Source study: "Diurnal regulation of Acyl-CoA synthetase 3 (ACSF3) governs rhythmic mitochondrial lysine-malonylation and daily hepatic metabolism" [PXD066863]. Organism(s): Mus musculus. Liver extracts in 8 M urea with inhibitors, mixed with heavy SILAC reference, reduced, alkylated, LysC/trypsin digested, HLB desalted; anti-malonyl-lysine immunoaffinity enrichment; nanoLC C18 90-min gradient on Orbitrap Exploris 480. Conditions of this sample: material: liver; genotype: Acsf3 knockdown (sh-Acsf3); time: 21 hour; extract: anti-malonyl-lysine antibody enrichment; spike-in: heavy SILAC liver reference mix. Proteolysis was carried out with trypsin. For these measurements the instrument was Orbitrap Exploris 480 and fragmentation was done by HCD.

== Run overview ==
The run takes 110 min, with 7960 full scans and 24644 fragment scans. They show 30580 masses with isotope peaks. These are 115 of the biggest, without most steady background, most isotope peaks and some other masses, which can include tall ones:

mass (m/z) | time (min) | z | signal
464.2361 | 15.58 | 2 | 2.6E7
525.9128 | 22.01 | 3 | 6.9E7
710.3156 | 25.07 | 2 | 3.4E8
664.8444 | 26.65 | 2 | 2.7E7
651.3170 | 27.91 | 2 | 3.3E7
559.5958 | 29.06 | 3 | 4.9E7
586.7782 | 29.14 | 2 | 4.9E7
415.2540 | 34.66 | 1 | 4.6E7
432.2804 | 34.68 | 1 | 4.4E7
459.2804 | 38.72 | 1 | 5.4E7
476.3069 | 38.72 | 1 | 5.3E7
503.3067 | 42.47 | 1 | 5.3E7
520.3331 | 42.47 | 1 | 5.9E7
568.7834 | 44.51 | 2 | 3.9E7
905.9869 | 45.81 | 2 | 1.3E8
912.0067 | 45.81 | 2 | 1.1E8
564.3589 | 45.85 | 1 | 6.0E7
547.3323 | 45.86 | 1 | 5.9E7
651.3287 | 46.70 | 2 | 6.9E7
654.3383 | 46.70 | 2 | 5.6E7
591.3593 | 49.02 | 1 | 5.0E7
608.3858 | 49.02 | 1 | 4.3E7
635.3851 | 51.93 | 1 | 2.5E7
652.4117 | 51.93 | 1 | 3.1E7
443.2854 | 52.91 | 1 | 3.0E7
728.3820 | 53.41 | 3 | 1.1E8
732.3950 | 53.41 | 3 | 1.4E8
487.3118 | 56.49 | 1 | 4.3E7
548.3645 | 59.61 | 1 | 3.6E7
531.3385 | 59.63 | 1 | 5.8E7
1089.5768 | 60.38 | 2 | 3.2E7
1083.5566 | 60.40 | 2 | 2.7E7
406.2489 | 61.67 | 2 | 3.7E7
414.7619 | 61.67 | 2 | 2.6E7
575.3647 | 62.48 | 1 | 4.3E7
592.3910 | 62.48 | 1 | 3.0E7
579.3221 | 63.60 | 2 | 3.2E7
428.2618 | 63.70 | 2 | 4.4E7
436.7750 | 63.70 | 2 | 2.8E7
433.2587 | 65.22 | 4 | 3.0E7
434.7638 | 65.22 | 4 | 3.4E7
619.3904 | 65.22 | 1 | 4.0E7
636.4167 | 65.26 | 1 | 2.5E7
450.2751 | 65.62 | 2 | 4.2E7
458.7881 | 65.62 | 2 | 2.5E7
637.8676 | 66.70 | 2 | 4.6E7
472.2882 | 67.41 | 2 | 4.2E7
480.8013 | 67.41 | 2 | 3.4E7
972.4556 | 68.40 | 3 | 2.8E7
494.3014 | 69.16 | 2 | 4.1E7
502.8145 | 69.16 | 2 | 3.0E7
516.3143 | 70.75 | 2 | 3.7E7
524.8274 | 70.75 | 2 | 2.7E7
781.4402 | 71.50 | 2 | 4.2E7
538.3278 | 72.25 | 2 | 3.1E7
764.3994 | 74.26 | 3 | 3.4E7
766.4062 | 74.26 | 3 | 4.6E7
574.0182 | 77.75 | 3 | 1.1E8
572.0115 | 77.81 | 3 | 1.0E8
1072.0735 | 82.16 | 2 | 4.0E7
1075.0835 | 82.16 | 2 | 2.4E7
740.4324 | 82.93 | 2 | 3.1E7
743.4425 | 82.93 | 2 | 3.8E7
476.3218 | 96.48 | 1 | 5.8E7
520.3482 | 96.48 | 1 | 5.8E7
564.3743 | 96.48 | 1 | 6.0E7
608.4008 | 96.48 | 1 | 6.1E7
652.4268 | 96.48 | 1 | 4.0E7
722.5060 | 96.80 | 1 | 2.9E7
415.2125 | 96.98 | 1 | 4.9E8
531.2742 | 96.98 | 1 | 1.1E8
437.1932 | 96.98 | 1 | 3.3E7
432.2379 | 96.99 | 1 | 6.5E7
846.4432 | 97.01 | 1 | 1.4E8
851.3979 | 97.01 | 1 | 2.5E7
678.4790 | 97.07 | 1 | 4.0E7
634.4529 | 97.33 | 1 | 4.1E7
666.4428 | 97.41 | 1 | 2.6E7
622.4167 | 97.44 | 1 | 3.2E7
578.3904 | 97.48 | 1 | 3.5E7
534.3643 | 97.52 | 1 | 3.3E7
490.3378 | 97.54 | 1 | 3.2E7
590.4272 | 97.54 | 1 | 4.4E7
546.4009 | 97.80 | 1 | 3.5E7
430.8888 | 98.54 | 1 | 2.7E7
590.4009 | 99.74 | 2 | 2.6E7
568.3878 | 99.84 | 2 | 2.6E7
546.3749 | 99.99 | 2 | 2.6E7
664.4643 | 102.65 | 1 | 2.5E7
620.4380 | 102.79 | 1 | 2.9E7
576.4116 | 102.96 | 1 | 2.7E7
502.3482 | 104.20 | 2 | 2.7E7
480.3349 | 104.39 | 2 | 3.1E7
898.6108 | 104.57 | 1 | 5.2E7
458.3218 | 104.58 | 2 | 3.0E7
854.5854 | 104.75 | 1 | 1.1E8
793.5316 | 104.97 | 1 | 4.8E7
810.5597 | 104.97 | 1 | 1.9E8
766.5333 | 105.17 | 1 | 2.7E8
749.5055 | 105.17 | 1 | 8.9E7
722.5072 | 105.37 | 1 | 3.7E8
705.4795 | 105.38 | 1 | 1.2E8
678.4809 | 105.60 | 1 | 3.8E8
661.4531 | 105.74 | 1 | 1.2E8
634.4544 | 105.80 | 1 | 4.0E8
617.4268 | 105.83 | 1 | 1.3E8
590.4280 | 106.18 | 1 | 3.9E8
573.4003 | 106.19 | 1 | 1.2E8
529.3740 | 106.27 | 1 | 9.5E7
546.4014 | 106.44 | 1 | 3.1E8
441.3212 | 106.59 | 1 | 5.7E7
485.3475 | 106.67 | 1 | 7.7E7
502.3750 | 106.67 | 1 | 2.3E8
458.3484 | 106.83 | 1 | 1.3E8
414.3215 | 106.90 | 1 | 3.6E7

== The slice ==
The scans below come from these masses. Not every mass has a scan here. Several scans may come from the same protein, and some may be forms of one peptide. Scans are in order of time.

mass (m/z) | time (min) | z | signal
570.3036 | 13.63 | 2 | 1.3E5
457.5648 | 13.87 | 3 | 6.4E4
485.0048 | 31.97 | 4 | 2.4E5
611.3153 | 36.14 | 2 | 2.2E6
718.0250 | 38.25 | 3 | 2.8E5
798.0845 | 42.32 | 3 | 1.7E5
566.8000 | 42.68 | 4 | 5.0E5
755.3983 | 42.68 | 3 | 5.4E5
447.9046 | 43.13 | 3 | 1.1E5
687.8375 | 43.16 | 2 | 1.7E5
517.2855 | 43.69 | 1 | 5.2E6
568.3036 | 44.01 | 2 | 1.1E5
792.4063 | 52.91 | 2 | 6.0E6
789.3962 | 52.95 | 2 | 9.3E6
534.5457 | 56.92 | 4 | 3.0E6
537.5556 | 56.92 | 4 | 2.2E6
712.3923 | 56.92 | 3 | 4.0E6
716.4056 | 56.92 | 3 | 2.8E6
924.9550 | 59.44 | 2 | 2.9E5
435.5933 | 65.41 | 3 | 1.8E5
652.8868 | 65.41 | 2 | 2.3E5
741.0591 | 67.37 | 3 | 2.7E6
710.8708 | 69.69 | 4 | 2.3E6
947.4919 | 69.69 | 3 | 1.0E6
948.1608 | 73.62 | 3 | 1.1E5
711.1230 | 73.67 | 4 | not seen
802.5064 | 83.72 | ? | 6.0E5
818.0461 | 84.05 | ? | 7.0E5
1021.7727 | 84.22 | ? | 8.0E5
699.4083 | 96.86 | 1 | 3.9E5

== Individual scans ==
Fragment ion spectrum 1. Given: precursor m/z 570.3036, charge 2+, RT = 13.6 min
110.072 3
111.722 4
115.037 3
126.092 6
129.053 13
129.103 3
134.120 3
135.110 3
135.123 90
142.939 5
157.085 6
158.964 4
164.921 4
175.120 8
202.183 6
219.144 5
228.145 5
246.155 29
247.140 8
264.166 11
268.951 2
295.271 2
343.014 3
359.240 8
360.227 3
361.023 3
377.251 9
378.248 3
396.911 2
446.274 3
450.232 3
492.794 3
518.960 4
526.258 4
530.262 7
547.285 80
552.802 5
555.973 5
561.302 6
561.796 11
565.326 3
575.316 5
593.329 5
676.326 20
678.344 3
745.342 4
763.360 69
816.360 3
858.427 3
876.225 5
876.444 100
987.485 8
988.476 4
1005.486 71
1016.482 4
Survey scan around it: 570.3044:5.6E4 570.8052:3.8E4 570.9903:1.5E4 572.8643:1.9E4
Peak annotations: y6 = 745.342, y7 = 858.427, y8 = 1005.486, b8 = 987.485, y1-18 = 135.123, b3-17 = 378.248, p-18^2 = 561.302, p-17^2 = 561.796
Match: K[Label:13C(6)]FIWM[Oxidation]DGSK[Label:13C(6)] (0.95)

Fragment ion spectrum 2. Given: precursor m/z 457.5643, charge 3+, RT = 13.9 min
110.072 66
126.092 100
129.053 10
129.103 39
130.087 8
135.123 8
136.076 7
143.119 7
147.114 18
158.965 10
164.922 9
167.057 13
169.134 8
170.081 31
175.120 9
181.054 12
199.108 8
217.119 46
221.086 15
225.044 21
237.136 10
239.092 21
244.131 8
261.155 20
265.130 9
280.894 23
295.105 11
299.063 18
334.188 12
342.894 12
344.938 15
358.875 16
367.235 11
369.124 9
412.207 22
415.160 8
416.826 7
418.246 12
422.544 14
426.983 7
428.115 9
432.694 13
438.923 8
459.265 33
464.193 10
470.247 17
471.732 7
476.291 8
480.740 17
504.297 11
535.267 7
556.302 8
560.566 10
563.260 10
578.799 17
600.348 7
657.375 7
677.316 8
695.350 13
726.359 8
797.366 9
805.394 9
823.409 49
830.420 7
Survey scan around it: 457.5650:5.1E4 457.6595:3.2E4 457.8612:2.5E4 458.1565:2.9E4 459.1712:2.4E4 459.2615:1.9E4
Peak annotations: y1 = 147.114, y2 = 261.155, y6 = 726.359, y7 = 823.409, y7^2 = 412.207, y8^2 = 480.740, y10^2 = 578.799, y1-18 = 129.103, y1-17 = 130.087, y2-17 = 244.131, y7-18 = 805.394, y8-18^2 = 471.732, PVH internal = 334.188, HPND internal = 464.193, PNDHV internal = 563.260, H immonium = 110.072
Match: K[Malonyl]PVHPNDHVNK (0.99)

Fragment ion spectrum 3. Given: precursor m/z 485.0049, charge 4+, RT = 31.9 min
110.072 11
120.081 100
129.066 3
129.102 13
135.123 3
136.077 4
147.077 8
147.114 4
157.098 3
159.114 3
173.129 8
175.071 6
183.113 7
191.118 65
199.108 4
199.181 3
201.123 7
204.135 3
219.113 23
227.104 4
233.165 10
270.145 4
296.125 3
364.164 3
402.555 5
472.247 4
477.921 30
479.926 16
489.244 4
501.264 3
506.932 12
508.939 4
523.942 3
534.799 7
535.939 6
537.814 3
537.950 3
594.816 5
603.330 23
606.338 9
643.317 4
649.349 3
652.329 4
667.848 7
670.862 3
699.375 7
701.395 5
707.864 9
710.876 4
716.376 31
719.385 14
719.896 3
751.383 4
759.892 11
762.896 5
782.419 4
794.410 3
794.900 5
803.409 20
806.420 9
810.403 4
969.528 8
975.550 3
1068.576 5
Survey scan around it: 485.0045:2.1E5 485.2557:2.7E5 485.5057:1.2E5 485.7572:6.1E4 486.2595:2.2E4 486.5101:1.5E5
Peak annotations: y1 = 147.114, y2 = 204.135, y5 = 489.244, y7 = 699.375, y9 = 969.528, y10 = 1068.576, y10^2 = 534.799, y11^2 = 603.330, y11^3 = 402.555, y12^2 = 667.848, y13^2 = 716.376, y13^3 = 477.921, y14^2 = 759.892, y14^3 = 506.932, y15^2 = 803.409, y15^3 = 535.939, b2 = 219.113, y1-18 = 129.102, y11-17^2 = 594.816, y13-17^2 = 707.864, y14-17^2 = 751.383, y15-18^2 = 794.410, y15-17^2 = 794.900, a2 = 191.118, SS-28 internal = 147.077, LS-28 internal = 173.129, SS internal = 175.071, LS-18 internal = 183.113, PE-28 internal = 199.108, LS internal = 201.123, PE internal = 227.104, PEH internal = 364.164, H immonium = 110.072, F immonium = 120.081
Match: AFLSSPEHVNRPINGNGK (0.99)

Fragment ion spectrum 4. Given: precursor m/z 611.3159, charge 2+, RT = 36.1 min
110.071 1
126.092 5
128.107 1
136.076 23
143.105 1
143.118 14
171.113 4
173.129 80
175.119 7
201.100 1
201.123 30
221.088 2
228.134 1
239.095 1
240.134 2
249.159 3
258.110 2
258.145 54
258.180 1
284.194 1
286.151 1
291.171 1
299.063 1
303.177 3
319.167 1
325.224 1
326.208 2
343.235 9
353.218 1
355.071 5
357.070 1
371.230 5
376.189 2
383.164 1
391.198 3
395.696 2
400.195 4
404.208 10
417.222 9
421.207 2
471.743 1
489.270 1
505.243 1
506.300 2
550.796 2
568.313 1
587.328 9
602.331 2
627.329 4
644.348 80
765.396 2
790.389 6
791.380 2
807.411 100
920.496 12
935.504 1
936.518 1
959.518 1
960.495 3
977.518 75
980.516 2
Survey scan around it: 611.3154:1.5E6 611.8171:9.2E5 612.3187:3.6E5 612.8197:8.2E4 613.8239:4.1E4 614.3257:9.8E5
Peak annotations: y1 = 175.119, y2 = 303.177, y3 = 417.222, b2 = 201.123, b3 = 258.145, b4 = 371.230, y2-17 = 286.151, y3-17 = 400.195, b3-18 = 240.134, b4-18 = 353.218, a2 = 173.129, a4 = 343.235, GLYG internal = 391.198, Y immonium = 136.076
Match: SLGLYGK[Malonyl]NQR (0.99)

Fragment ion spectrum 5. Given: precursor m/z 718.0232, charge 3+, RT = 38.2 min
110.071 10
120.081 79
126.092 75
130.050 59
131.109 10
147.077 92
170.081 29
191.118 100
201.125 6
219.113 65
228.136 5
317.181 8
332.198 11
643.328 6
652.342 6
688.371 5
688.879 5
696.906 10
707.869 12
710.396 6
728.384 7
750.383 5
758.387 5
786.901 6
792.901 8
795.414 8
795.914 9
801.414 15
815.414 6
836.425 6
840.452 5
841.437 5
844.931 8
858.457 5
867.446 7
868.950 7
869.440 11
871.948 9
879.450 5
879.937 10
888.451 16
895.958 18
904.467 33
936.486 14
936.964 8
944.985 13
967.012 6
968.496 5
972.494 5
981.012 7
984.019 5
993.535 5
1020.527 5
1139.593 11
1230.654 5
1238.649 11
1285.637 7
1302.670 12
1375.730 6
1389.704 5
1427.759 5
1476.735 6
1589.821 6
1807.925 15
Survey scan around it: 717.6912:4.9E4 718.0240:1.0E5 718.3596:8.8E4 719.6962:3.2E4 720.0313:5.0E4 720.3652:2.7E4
Peak annotations: y1 = 147.077, b2 = 219.113, b3 = 332.198, b9 = 968.496, b11 = 1238.649, b16^2 = 867.446, b17^2 = 895.958, y1-17 = 130.050, b15-18^2 = 801.414, b16-18^2 = 858.457, a2 = 191.118, LS internal = 201.125, IN internal = 228.136, H immonium = 110.071, F immonium = 120.081
Match: AFLSSPEHVNRPINGNGK[Malonyl]Q via the M+1 peak (0.40)

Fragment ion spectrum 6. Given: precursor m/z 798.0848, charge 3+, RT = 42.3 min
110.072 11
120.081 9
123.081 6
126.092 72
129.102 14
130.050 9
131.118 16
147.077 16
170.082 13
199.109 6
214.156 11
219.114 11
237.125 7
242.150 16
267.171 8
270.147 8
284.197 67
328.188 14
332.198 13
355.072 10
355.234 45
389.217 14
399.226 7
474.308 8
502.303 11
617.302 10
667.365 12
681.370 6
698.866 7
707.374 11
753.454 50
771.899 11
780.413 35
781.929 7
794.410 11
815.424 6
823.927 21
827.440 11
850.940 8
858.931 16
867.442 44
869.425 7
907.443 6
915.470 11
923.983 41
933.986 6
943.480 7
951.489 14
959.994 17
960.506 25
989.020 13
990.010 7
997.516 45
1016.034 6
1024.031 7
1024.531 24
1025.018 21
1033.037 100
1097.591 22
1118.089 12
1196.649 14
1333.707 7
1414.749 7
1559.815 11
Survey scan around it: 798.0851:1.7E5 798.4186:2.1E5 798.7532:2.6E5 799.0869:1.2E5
Peak annotations: y1 = 147.077, y3 = 332.198, y6 = 617.302, y8 = 827.440, y10 = 1097.591, y11 = 1196.649, y12 = 1333.707, y12^2 = 667.365, y14 = 1559.815, y14^2 = 780.413, y15^2 = 823.927, y16^2 = 867.442, y17^2 = 923.983, y18^2 = 997.516, y19^2 = 1033.037, b2 = 328.188, b3 = 399.226, y1-17 = 130.050, y14-17^2 = 771.899, y16-17^2 = 858.931, y17-17^2 = 915.470, y19-18^2 = 1024.031, y19-17^2 = 1024.531, b7-18 = 815.424, AF internal = 219.114, H immonium = 110.072, F immonium = 120.081
Match: IK[Malonyl]AFLSSPEHVNRPINGNGKQ (0.99)

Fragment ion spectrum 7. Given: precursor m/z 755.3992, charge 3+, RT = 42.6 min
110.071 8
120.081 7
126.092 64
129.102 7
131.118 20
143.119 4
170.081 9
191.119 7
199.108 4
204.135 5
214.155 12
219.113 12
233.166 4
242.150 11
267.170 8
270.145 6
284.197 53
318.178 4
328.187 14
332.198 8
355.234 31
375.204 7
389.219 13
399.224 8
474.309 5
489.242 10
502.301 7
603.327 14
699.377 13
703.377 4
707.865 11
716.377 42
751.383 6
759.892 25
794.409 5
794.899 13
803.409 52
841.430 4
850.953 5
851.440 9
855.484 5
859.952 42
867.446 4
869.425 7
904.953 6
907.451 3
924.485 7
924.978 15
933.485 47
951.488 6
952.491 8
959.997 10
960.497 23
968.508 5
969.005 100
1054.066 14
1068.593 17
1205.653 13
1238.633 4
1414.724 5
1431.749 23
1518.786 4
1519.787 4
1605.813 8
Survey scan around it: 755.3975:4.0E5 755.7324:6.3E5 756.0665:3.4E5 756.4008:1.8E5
Compared with scan 6, this peptide measures about 128.06 Da lighter. The peaks in common include scan 6's b2 and b3. Moved by the same mass: scan 6's y3 to 204.135 (y2 here), y6 to 489.242 (y5 here), y8 to 699.377 (y7 here), y11 to 1068.593 (y10 here), y12 to 1205.653 (y11 here).
Peak annotations: y2 = 204.135, y3 = 318.178, y5 = 489.242, y7 = 699.377, y8 = 855.484, y10 = 1068.593, y11 = 1205.653, y11^2 = 603.327, y13 = 1431.749, y13^2 = 716.377, y14 = 1518.786, y14^2 = 759.892, y15 = 1605.813, y15^2 = 803.409, y16^2 = 859.952, y17^2 = 933.485, y18^2 = 969.005, b2 = 328.187, b3 = 399.224, y1-18 = 129.102, y9-17 = 952.491, y13-17 = 1414.724, y13-17^2 = 707.865, y14-17^2 = 751.383, y15-18^2 = 794.409, y15-17^2 = 794.899, y16-18^2 = 850.953, y16-17^2 = 851.440, y17-18^2 = 924.485, y17-17^2 = 924.978, y18-18^2 = 959.997, y18-17^2 = 960.497, AF-28 internal = 191.119, AF internal = 219.113, AFL internal = 332.198, H immonium = 110.071, F immonium = 120.081, y14 isotope = 1519.787
Match: IK[Malonyl]AFLSSPEHVNRPINGNGK (0.99)

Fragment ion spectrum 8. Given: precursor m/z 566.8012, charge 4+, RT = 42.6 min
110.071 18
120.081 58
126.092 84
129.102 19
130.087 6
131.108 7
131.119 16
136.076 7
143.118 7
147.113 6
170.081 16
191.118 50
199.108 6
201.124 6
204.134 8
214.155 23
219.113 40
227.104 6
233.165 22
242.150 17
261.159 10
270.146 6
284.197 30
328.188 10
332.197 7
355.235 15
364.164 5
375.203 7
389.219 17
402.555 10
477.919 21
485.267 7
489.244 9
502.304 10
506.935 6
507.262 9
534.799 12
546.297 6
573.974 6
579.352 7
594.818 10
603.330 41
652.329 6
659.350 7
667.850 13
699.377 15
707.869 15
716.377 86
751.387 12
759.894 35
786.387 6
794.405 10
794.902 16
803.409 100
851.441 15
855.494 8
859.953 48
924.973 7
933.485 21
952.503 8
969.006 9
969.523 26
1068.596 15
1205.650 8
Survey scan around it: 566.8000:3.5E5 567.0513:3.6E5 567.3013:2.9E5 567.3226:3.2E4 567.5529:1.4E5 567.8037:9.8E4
Same neutral mass as scan 7, at another charge and at about the same time. Shared peaks include that scan's y11, y11^2, y13^2, y14^2, y15^2, y16^2, y17^2 and y18^2.
Peak annotations: y1 = 147.113, y2 = 204.134, y4 = 375.203, y5 = 489.244, y7 = 699.377, y9 = 969.523, y9^2 = 485.267, y10 = 1068.596, y10^2 = 534.799, y11 = 1205.650, y11^2 = 603.330, y11^3 = 402.555, y12^2 = 667.850, y13^2 = 716.377, y13^3 = 477.919, y14^2 = 759.894, y14^3 = 506.935, y15^2 = 803.409, y16^2 = 859.953, y17^2 = 933.485, y18^2 = 969.006, b2 = 328.188, b4 = 546.297, y1-18 = 129.102, y1-17 = 130.087, y9-17 = 952.503, y11-17^2 = 594.818, y13-17^2 = 707.869, y14-17^2 = 751.387, y15-18^2 = 794.405, y15-17^2 = 794.902, y16-17^2 = 851.441, y17-17^2 = 924.973, AF-28 internal = 191.118, PE-28 internal = 199.108, LS internal = 201.124, AF internal = 219.113, PE internal = 227.104, FL-28 internal = 233.165, FL internal = 261.159, AFL internal = 332.197, PEH internal = 364.164, H immonium = 110.071, F immonium = 120.081
Match: IK[Malonyl]AFLSSPEHVNRPINGNGK (0.99)

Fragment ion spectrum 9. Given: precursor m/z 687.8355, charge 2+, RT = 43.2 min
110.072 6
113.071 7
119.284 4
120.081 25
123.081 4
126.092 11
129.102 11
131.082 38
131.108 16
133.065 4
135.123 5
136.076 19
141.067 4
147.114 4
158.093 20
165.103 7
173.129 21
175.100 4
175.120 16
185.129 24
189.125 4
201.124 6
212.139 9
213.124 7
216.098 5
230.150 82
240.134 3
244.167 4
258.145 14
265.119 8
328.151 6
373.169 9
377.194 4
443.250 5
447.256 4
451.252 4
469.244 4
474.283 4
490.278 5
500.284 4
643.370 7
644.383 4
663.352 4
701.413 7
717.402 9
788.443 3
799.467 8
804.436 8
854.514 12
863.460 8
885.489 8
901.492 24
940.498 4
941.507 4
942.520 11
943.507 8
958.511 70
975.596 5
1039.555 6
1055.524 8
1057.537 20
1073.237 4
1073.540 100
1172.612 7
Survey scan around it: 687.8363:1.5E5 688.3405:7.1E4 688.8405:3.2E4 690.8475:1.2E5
Peak annotations: y1 = 175.120, y3 = 474.283, y5 = 701.413, y7 = 958.511, y8 = 1073.540, y1-17 = 158.093, y7-18 = 940.498, y8-18 = 1055.524, y7-18 isotope = 941.507
Match: SK[Malonyl]DEQQVIWR (0.65)

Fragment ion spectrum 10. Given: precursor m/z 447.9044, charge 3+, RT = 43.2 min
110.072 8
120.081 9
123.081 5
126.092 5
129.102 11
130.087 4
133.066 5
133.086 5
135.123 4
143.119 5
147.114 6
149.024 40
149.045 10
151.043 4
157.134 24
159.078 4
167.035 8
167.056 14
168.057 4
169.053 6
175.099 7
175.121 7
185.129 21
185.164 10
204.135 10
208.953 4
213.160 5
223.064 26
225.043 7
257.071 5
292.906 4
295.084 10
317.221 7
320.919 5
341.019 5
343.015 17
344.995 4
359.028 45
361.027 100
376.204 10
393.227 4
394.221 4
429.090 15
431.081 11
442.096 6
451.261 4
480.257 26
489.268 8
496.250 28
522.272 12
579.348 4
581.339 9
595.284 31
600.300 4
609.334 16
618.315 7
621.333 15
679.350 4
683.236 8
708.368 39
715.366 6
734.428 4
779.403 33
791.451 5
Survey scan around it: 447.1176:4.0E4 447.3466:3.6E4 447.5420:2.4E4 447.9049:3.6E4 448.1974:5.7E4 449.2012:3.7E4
Peak annotations: y1 = 147.114, y2 = 204.135, y3 = 317.221, y5 = 489.268, y6 = 618.315, y7 = 715.366, y1-18 = 129.102, y1-17 = 130.087, y6-18 = 600.300, b4-18 = 496.250, b5-18 = 609.334
Match: EDLRLPEGDLGK (0.90)

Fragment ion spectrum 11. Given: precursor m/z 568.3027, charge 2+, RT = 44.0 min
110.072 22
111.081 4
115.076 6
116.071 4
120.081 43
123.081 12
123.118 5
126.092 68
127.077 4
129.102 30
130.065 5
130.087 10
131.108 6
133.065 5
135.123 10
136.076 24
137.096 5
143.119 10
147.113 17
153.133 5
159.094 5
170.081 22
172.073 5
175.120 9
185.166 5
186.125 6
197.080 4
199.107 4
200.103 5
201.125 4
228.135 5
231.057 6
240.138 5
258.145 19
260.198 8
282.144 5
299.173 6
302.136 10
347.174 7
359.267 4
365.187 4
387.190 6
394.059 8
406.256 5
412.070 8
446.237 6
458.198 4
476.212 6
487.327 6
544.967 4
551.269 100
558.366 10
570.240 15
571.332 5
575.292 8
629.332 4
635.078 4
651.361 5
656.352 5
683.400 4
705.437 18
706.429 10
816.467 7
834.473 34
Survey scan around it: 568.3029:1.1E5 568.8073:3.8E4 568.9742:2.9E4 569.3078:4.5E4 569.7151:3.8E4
Peak annotations: y1 = 147.113, y2 = 260.198, y3 = 359.267, y4 = 487.327, y5 = 558.366, y6 = 705.437, y7 = 834.473, b2 = 302.136, y1-18 = 129.102, y1-17 = 130.087, y7-18 = 816.467, AQV internal = 299.173, FAQ internal = 347.174, F immonium = 120.081
Match: SK[Malonyl]EFAQVIK (0.99)

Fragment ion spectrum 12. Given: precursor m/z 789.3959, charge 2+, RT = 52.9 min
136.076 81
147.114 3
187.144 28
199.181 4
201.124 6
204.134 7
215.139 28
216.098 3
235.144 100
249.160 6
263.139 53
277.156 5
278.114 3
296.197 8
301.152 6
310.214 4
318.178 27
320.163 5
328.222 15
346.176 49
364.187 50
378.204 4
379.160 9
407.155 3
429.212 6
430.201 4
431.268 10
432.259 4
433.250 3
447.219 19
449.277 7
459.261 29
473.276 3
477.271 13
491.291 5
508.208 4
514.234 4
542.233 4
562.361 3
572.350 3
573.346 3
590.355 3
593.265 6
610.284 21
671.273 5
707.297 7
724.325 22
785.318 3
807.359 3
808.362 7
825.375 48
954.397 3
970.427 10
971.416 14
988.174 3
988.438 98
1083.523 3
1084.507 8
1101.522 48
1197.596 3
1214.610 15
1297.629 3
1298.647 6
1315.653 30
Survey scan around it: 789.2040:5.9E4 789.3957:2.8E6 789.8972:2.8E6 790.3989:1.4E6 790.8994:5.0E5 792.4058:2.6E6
Peak annotations: y1 = 147.114, y2 = 204.134, y3 = 318.178, y4 = 447.219, y5 = 610.284, y6 = 724.325, y7 = 825.375, y8 = 988.438, y9 = 1101.522, y10 = 1214.610, y11 = 1315.653, b2 = 263.139, b3 = 364.187, b4 = 477.271, b5 = 590.355, y3-17 = 301.152, y4-18 = 429.212, y6-17 = 707.297, y7-18 = 807.359, y8-18 = 970.427, y8-17 = 971.416, b3-18 = 346.176, b4-18 = 459.261, b5-18 = 572.350, a2 = 235.144, a4 = 449.277, a5 = 562.361, TL-28 internal = 187.144, VT internal = 201.124, TL internal = 215.139, TN internal = 216.098, IY-28 internal = 249.160, IY internal = 277.156, NY internal = 278.114, TLI-18 internal = 310.214, TLI internal = 328.222, IYT internal = 378.204, YTN internal = 379.160, NYE internal = 407.155, TNYE internal = 508.208, Y immonium = 136.076
Match: YVTLIYTNYENGK (0.99)

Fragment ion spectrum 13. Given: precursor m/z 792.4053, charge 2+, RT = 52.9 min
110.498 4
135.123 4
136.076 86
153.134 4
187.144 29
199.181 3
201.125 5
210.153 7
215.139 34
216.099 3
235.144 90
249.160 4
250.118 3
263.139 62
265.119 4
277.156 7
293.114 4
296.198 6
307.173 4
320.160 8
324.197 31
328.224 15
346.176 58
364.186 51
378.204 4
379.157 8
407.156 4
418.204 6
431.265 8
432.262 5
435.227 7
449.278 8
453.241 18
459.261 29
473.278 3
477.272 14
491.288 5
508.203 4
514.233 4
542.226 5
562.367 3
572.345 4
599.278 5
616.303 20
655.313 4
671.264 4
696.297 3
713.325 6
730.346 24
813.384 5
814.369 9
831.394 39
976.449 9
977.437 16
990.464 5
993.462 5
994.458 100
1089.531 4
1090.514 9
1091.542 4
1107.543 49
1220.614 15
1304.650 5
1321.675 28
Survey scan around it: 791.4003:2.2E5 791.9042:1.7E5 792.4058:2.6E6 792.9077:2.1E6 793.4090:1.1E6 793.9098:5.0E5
Relative to scan 12, this peptide measures about 6.02 Da heavier. Recurring here: scan 12's b2, b3 and b4. Moved by the same mass: scan 12's y1 to 153.134, y2 to 210.153, y3 to 324.197, y4 to 453.241, y5 to 616.303.
Peak annotations: y1 = 153.134, y2 = 210.153, y3 = 324.197, y4 = 453.241, y5 = 616.303, y6 = 730.346, y7 = 831.394, y8 = 994.458, y9 = 1107.543, y10 = 1220.614, y11 = 1321.675, b2 = 263.139, b3 = 364.186, b4 = 477.272, y1-18 = 135.123, y3-17 = 307.173, y4-18 = 435.227, y5-17 = 599.278, y6-17 = 713.325, y7-18 = 813.384, y7-17 = 814.369, y8-18 = 976.449, y8-17 = 977.437, y9-18 = 1089.531, y9-17 = 1090.514, y11-17 = 1304.650, b3-18 = 346.176, b4-18 = 459.261, b5-18 = 572.345, a2 = 235.144, a4 = 449.278, TL-28 internal = 187.144, VT internal = 201.125, TL internal = 215.139, TN internal = 216.099, IY-28 internal = 249.160, YT internal = 265.119, IY internal = 277.156, YE internal = 293.114, TLI internal = 328.224, IYT internal = 378.204, NYE internal = 407.156, TLIY internal = 491.288, TNYE internal = 508.203, YTNY internal = 542.226, Y immonium = 136.076
Match: YVTLIYTNYENGK[Label:13C(6)] (0.99)

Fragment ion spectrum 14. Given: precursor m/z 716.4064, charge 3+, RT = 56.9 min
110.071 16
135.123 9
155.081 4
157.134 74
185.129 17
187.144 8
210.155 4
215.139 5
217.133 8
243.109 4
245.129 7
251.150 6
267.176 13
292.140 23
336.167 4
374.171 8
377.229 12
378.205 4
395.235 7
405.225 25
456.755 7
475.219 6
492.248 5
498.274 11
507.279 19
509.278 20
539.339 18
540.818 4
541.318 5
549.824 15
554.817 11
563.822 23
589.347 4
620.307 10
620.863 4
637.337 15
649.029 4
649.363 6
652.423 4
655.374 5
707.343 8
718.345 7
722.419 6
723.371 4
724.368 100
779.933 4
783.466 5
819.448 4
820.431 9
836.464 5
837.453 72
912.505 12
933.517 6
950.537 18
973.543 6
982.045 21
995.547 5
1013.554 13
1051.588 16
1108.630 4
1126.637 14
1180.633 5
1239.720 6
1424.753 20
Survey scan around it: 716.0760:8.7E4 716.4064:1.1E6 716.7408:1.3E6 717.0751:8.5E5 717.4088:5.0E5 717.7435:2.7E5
Peak annotations: y2 = 210.155, y3 = 267.176, y4 = 395.235, y5 = 509.278, y6 = 637.337, y7 = 724.368, y8 = 837.453, y9 = 950.537, y10 = 1051.588, y11 = 1180.633, y13 = 1424.753, y14^2 = 779.933, y17^2 = 933.517, y18^2 = 982.045, b2 = 185.129, b6 = 589.347, y1-18 = 135.123, y4-17 = 378.205, y5-17 = 492.248, y6-17 = 620.307, y7-17 = 707.343, y8-18 = 819.448, y8-17 = 820.431, a2 = 157.134, PG internal = 155.081, TL-28 internal = 187.144, TL internal = 215.139, PF-28 internal = 217.133, QN internal = 243.109, PF internal = 245.129, HL internal = 251.150, PGH internal = 292.140, PFE internal = 374.171, LPGH internal = 405.225, PFET internal = 475.219, PGHLK[Label:13C(6)] internal = 539.339, H immonium = 110.071
Match: ALPGHLK[Label:13C(6)]PFETLLSQNQGGK[Label:13C(6)] (0.99)

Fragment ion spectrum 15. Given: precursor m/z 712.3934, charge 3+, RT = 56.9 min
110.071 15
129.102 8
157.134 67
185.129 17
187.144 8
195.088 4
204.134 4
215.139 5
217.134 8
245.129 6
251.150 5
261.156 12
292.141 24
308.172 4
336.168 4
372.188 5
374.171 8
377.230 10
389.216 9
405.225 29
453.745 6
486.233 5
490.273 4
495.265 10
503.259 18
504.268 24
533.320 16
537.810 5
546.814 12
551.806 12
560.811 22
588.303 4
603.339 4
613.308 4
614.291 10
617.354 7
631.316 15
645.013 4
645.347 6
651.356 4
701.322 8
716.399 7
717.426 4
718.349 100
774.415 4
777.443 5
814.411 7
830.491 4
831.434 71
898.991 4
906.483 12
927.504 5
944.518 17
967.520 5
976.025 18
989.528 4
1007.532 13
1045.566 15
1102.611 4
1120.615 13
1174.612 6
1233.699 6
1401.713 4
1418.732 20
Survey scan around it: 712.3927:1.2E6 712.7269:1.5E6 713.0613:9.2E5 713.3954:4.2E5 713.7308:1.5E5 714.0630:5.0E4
Relative to scan 14, this peptide measures about 12.04 Da lighter. The peaks in common include that scan's b2. Moved by the same mass, divided by the ion's charge: scan 14's y17^2 to 927.504, y18^2 to 976.025.
Peak annotations: y2 = 204.134, y3 = 261.156, y4 = 389.216, y5 = 503.259, y6 = 631.316, y7 = 718.349, y8 = 831.434, y9 = 944.518, y10 = 1045.566, y11 = 1174.612, y13 = 1418.732, y16^2 = 898.991, y17^2 = 927.504, y18^2 = 976.025, b2 = 185.129, y1-18 = 129.102, y4-17 = 372.188, y5-17 = 486.233, y6-17 = 614.291, y7-17 = 701.322, y8-17 = 814.411, y13-17 = 1401.713, y18-17^2 = 967.520, a2 = 157.134, TL-28 internal = 187.144, GH internal = 195.088, TL internal = 215.139, PF-28 internal = 217.134, PF internal = 245.129, HL internal = 251.150, PGH internal = 292.141, GHL internal = 308.172, PFE internal = 374.171, LPGH internal = 405.225, PGHLK internal = 533.320, PFETL internal = 588.303, H immonium = 110.071
Match: ALPGHLKPFETLLSQNQGGK (0.99)

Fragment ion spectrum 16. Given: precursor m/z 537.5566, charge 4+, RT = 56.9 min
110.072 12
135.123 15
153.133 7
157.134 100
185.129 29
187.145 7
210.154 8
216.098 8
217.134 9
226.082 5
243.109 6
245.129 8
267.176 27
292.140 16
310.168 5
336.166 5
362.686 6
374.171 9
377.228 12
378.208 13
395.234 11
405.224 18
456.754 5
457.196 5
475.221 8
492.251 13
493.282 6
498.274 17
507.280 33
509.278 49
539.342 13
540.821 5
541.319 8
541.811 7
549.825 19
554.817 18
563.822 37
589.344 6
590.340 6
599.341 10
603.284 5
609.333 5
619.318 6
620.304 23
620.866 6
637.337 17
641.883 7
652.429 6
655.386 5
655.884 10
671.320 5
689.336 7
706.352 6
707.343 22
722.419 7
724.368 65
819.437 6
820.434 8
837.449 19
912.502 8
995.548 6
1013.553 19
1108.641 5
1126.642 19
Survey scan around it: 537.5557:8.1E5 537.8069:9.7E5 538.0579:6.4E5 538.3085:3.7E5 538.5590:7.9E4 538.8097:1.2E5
Same neutral mass as scan 14, at another charge and at about the same time. Shared peaks include scan 14's b6, y2, y3, y4, y5, y6, y7 and y8.
Peak annotations: y1 = 153.133, y2 = 210.154, y3 = 267.176, y4 = 395.234, y5 = 509.278, y6 = 637.337, y7 = 724.368, y7^2 = 362.686, y8 = 837.449, b2 = 185.129, b6 = 589.344, b11^2 = 599.341, b12^2 = 655.884, y1-18 = 135.123, y4-17 = 378.208, y5-17 = 492.251, y6-17 = 620.304, y7-18 = 706.352, y7-17 = 707.343, y8-18 = 819.437, y8-17 = 820.434, b11-18^2 = 590.340, a2 = 157.134, SQ internal = 216.098, PF-28 internal = 217.134, QN internal = 243.109, PF internal = 245.129, PGH internal = 292.140, PFE internal = 374.171, LPGH internal = 405.224, PFET internal = 475.221, PGHLK[Label:13C(6)] internal = 539.342, H immonium = 110.072
Match: ALPGHLK[Label:13C(6)]PFETLLSQNQGGK[Label:13C(6)] (0.99)

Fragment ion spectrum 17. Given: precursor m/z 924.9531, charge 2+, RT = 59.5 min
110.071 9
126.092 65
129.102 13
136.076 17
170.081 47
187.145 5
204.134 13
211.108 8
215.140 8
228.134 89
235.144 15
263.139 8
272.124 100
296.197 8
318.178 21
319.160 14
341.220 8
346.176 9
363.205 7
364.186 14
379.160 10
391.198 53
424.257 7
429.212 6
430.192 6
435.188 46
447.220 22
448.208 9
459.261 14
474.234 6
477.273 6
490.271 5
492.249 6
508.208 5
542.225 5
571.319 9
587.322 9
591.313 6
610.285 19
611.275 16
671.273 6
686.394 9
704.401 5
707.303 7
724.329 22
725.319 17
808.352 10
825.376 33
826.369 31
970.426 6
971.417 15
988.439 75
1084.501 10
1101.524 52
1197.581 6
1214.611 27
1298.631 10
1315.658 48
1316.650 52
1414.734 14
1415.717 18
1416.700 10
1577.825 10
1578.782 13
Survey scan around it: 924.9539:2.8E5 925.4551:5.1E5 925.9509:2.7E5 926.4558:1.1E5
Relative to scan 12, the neutral mass is about 271.11 Da heavier. Shared peaks include scan 12's y4, y5, y6, y7, y8, y9, y10 and y11.
Peak annotations: y2 = 204.134, y3 = 318.178, y4 = 447.220, y5 = 610.285, y6 = 724.329, y7 = 825.376, y8 = 988.439, y9 = 1101.524, y10 = 1214.611, y11 = 1315.658, y12 = 1414.734, b2 = 272.124, b3 = 435.188, y1-18 = 129.102, y4-18 = 429.212, y4-17 = 430.192, y6-17 = 707.303, y7-17 = 808.352, y8-18 = 970.426, y8-17 = 971.417, y9-17 = 1084.501, y10-17 = 1197.581, y11-17 = 1298.631, TL-28 internal = 187.145, TL internal = 215.140, YV-28 internal = 235.144, YV internal = 263.139, YVT-18 internal = 346.176, YVT internal = 364.186, YTN internal = 379.160, YVTL internal = 477.273, IYTN internal = 492.249, TNYE internal = 508.208, YTNY internal = 542.225, Y immonium = 136.076, y11 isotope = 1316.650
Match: GK[Malonyl]YVTLIYTNYENGK (0.99)

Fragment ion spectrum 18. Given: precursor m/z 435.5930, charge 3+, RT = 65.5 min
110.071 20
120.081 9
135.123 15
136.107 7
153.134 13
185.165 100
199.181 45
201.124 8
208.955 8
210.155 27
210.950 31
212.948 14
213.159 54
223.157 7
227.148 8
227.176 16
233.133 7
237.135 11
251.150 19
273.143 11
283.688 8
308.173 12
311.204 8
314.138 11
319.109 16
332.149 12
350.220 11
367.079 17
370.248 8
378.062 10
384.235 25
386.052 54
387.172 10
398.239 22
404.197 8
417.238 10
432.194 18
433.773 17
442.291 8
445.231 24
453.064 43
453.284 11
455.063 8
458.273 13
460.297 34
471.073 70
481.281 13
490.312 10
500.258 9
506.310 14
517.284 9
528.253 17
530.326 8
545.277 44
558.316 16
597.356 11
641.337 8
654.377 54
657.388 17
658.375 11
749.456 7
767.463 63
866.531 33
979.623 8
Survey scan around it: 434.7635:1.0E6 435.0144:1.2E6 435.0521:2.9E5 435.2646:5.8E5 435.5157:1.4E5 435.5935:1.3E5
Peak annotations: y1 = 153.134, y2 = 210.155, y3 = 311.204, y4 = 458.273, b2 = 237.135, b3 = 350.220, b5 = 506.310, y1-18 = 135.123, y1-17 = 136.107, H immonium = 110.071, F immonium = 120.081
Match: VHLVGIDIFTGK[Label:13C(6)] (0.85)

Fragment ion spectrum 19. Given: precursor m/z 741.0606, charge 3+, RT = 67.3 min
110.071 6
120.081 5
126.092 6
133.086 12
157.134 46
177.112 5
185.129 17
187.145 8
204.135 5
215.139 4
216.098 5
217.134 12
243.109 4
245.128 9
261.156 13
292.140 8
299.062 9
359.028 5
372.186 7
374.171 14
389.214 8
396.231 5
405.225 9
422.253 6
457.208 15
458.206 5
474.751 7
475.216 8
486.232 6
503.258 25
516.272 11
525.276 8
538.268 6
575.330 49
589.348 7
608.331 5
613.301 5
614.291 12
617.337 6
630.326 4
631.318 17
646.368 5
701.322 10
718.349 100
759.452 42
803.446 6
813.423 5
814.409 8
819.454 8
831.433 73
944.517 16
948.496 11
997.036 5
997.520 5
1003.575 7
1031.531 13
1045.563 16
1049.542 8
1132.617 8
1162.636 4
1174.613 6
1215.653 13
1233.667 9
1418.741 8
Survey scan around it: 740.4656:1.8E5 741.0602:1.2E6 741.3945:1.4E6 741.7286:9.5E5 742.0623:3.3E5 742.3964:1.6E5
Compared with scan 15, the neutral mass is about 86.00 Da heavier. Recurring here: scan 15's y5, y6, y7, y8, y9, y10, y11 and y13.
Peak annotations: y2 = 204.135, y3 = 261.156, y4 = 389.214, y5 = 503.258, y6 = 631.318, y7 = 718.349, y8 = 831.433, y9 = 944.517, y10 = 1045.563, y11 = 1174.613, y13 = 1418.741, b2 = 185.129, b6 = 589.348, b7 = 803.446, y4-17 = 372.186, y5-17 = 486.232, y6-17 = 614.291, y7-17 = 701.322, y8-18 = 813.423, y8-17 = 814.409, b11-18^2 = 630.326, a2 = 157.134, TL-28 internal = 187.145, TL internal = 215.139, SQ internal = 216.098, PF-28 internal = 217.134, QN internal = 243.109, PF internal = 245.128, PGH internal = 292.140, PFE internal = 374.171, LPGH internal = 405.225, PFET internal = 475.216, H immonium = 110.071, F immonium = 120.081
Match: ALPGHLK[Malonyl]PFETLLSQNQGGK (0.99)

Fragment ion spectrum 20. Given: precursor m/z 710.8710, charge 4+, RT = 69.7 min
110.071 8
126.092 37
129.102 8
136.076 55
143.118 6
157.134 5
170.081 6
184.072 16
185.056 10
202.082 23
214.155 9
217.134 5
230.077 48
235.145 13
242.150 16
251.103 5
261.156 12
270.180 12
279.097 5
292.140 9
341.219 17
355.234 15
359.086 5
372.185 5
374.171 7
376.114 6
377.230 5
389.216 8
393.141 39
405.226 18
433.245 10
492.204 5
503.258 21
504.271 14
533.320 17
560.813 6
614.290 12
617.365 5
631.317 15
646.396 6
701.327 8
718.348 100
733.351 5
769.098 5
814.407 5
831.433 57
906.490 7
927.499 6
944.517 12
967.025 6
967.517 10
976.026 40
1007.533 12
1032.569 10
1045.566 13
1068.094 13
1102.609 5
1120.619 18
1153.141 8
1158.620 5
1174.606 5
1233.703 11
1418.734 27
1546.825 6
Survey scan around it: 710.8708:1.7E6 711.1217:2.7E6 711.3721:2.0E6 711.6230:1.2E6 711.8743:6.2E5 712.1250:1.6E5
Compared with scan 19, the neutral mass is about 619.29 Da heavier. Shared peaks include scan 19's y5, y6, y7, y8, y9, y10, y11 and y13.
Peak annotations: y3 = 261.156, y4 = 389.216, y5 = 503.258, y6 = 631.317, y7 = 718.348, y8 = 831.433, y9 = 944.517, y10 = 1045.566, y11 = 1174.606, y13 = 1418.734, y14 = 1546.825, y17^2 = 927.499, y18^2 = 976.026, y19^2 = 1032.569, y20^2 = 1068.094, b2 = 230.077, b3 = 393.141, y1-18 = 129.102, y4-17 = 372.185, y6-17 = 614.290, y7-17 = 701.327, y8-17 = 814.407, y18-18^2 = 967.025, y18-17^2 = 967.517, b3-17 = 376.114, a2 = 202.082, DY-28 internal = 251.103, DY internal = 279.097, PGH internal = 292.140, PFE internal = 374.171, LPGH internal = 405.226, PGHLK internal = 533.320, H immonium = 110.071, Y immonium = 136.076
Match: NDYVK[Malonyl]ALPGHLKPFETLLSQNQGGK (0.99)

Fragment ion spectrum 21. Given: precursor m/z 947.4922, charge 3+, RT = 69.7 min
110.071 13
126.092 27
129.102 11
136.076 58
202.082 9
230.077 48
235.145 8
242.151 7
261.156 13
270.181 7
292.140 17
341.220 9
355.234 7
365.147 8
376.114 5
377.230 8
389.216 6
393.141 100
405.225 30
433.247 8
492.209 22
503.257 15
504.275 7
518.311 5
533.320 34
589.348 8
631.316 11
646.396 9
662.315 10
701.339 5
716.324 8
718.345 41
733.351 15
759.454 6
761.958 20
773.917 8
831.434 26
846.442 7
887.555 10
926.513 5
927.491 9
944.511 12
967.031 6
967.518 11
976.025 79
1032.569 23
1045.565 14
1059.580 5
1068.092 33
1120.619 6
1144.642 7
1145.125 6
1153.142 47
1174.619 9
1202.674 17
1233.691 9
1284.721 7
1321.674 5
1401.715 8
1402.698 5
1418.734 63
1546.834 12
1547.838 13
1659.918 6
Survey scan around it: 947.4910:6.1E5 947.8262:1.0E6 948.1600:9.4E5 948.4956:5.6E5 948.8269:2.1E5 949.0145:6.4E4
Same neutral mass as scan 20, in a different charge state and at about the same time. The peaks in common include that scan's y10, y11, y13, y14, y17^2, y18^2, y19^2 and y20^2.
Peak annotations: y3 = 261.156, y4 = 389.216, y5 = 503.257, y6 = 631.316, y7 = 718.345, y8 = 831.434, y9 = 944.511, y10 = 1045.565, y11 = 1174.619, y12 = 1321.674, y13 = 1418.734, y14 = 1546.834, y14^2 = 773.917, y15 = 1659.918, y17^2 = 927.491, y18^2 = 976.025, y19^2 = 1032.569, y20^2 = 1068.092, b2 = 230.077, b3 = 393.141, b4 = 492.209, y1-18 = 129.102, y9-18 = 926.513, y13-17 = 1401.715, y18-18^2 = 967.031, y18-17^2 = 967.518, y20-17^2 = 1059.580, b3-17 = 376.114, a2 = 202.082, a3 = 365.147, PGH internal = 292.140, LPGH internal = 405.225, PGHLK internal = 533.320, H immonium = 110.071, Y immonium = 136.076, y14 isotope = 1547.838
Match: NDYVK[Malonyl]ALPGHLKPFETLLSQNQGGK (0.99)

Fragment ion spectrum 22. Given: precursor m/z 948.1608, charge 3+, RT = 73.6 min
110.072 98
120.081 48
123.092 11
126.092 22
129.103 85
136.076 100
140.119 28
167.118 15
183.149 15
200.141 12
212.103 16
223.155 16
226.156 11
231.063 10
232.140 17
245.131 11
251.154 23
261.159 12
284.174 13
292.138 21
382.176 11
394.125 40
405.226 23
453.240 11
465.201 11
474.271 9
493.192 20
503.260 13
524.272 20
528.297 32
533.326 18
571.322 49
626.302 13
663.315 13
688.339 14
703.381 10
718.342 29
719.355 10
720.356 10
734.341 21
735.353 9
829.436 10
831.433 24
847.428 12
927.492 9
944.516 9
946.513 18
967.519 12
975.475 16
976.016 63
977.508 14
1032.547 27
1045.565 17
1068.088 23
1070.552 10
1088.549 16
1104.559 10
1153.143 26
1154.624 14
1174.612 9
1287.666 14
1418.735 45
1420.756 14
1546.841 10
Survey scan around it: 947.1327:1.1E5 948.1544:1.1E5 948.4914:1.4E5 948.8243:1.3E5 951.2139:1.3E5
Peak annotations: y3 = 261.159, y5 = 503.260, y7 = 718.342, y8 = 831.433, y9 = 944.516, y10 = 1045.565, y11 = 1174.612, y13 = 1418.735, y14 = 1546.841, y17^2 = 927.492, y18^2 = 976.016, y19^2 = 1032.547, y20^2 = 1068.088, b2 = 231.063, b3 = 394.125, b4 = 493.192, y1-18 = 129.103, y18-17^2 = 967.519, a4 = 465.201, KP internal = 226.156, PF internal = 245.131, LPGH internal = 405.226, H immonium = 110.072, F immonium = 120.081, Y immonium = 136.076
Match: N[Deamidated]DYVK[Malonyl]ALPGHLKPFETLLSQNQGGK via the M+1 peak (0.90)

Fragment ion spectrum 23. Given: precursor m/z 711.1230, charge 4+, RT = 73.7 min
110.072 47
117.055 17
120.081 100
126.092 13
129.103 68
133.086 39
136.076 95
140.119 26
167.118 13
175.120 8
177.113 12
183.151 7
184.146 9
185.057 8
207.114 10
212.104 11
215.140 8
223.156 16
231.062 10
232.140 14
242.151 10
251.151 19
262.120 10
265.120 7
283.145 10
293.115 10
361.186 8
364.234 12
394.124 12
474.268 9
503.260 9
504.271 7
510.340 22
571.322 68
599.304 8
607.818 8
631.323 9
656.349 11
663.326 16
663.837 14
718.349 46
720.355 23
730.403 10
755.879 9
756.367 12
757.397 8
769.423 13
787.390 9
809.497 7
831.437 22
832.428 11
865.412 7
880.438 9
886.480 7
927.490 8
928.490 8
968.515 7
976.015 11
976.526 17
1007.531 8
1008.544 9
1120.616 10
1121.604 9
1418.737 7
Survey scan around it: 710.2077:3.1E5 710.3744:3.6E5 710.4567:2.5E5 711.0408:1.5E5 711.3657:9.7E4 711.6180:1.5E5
Peak annotations: y5 = 503.260, y6 = 631.323, y7 = 718.349, y8 = 831.437, y13 = 1418.737, y17^2 = 927.490, y18^2 = 976.015, b2 = 231.062, b3 = 394.124, y1-18 = 129.103, H immonium = 110.072, F immonium = 120.081, Y immonium = 136.076
Match: N[Deamidated]DYVK[Malonyl]ALPGHLKPFETLLSQNQGGK (0.25) or NDYVK[Malonyl]ALPGHLKPFETLLSQNQGGK via the M+1 peak (0.10)
Deamidation and a 13C precursor both add about 1 Da.

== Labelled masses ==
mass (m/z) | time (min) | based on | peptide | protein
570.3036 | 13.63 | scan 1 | K[Label:13C(6)]FIWM[Oxidation]DGSK[Label:13C(6)] | Mrc1
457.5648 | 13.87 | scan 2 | K[Malonyl]PVHPNDHVNK | Fh
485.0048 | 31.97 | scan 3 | AFLSSPEHVNRPINGNGK | Gstp1 (or a close relative)
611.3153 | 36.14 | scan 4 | SLGLYGK[Malonyl]NQR | Gstp1 (or a close relative)
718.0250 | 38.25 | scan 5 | AFLSSPEHVNRPINGNGK[Malonyl]Q via the M+1 peak (only a guess) | Gstp1 (or a close relative), if the peptide is right
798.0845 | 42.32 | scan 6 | IK[Malonyl]AFLSSPEHVNRPINGNGKQ | Gstp1 (or a close relative)
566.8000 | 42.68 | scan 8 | IK[Malonyl]AFLSSPEHVNRPINGNGK | Gstp1 (or a close relative)
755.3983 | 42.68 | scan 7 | IK[Malonyl]AFLSSPEHVNRPINGNGK | Gstp1 (or a close relative)
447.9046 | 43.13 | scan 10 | EDLRLPEGDLGK | Eif5a
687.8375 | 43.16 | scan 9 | SK[Malonyl]DEQQVIWR (uncertain) | Mrc1, if the peptide is right
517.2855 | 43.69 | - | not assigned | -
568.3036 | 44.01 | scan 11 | SK[Malonyl]EFAQVIK | Fh
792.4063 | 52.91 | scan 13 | YVTLIYTNYENGK[Label:13C(6)] | Gstp1
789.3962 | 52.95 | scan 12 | YVTLIYTNYENGK | Gstp1
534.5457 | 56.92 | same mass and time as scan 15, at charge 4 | ALPGHLKPFETLLSQNQGGK | Gstp1 (or a close relative)
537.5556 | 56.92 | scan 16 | ALPGHLK[Label:13C(6)]PFETLLSQNQGGK[Label:13C(6)] | Gstp1 (or a close relative)
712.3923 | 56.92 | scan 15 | ALPGHLKPFETLLSQNQGGK | Gstp1 (or a close relative)
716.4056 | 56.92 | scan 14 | ALPGHLK[Label:13C(6)]PFETLLSQNQGGK[Label:13C(6)] | Gstp1 (or a close relative)
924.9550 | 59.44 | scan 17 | GK[Malonyl]YVTLIYTNYENGK | Gstp1
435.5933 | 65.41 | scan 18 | VHLVGIDIFTGK[Label:13C(6)] | Eif5a (or a close relative)
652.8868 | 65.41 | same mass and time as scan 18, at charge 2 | VHLVGIDIFTGK[Label:13C(6)] | Eif5a (or a close relative)
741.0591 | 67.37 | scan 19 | ALPGHLK[Malonyl]PFETLLSQNQGGK | Gstp1 (or a close relative)
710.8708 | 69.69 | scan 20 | NDYVK[Malonyl]ALPGHLKPFETLLSQNQGGK | Gstp1 (or a close relative)
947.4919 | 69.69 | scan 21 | NDYVK[Malonyl]ALPGHLKPFETLLSQNQGGK | Gstp1 (or a close relative)
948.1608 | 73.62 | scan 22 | N[Deamidated]DYVK[Malonyl]ALPGHLKPFETLLSQNQGGK via the M+1 peak | Gstp1 (or a close relative)
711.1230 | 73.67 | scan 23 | N[Deamidated]DYVK[Malonyl]ALPGHLKPFETLLSQNQGGK (only a guess) | Gstp1 (or a close relative), if the peptide is right
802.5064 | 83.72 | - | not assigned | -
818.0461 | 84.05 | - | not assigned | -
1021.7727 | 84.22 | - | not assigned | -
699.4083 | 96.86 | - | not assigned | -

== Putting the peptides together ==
- Scans 2 and 11: 2 peptides of Fumarate hydratase, mitochondrial (Fh, P97807). These scans cover residues 170-180 and 219-227 of its 507 residues.
- Scans 3, 4, 6, 7, 8, 12, 13, 14, 15, 16, 17, 19, 20, 21 and 22: 8 peptides of Glutathione S-transferase P 1 (Gstp1, P19157). These scans cover residues 76-85, 102-141 and 190-210 of its 210 residues. 6 of the peptides could also come from a close relative. Scans 5 and 23 may belong here too.
- Scans 10 and 18: 2 peptides of Eukaryotic translation initiation factor 5A-1 (Eif5a, P63242). These scans cover residues 56-67 and 110-121 of its 154 residues. 1 of the peptides could also come from a close relative.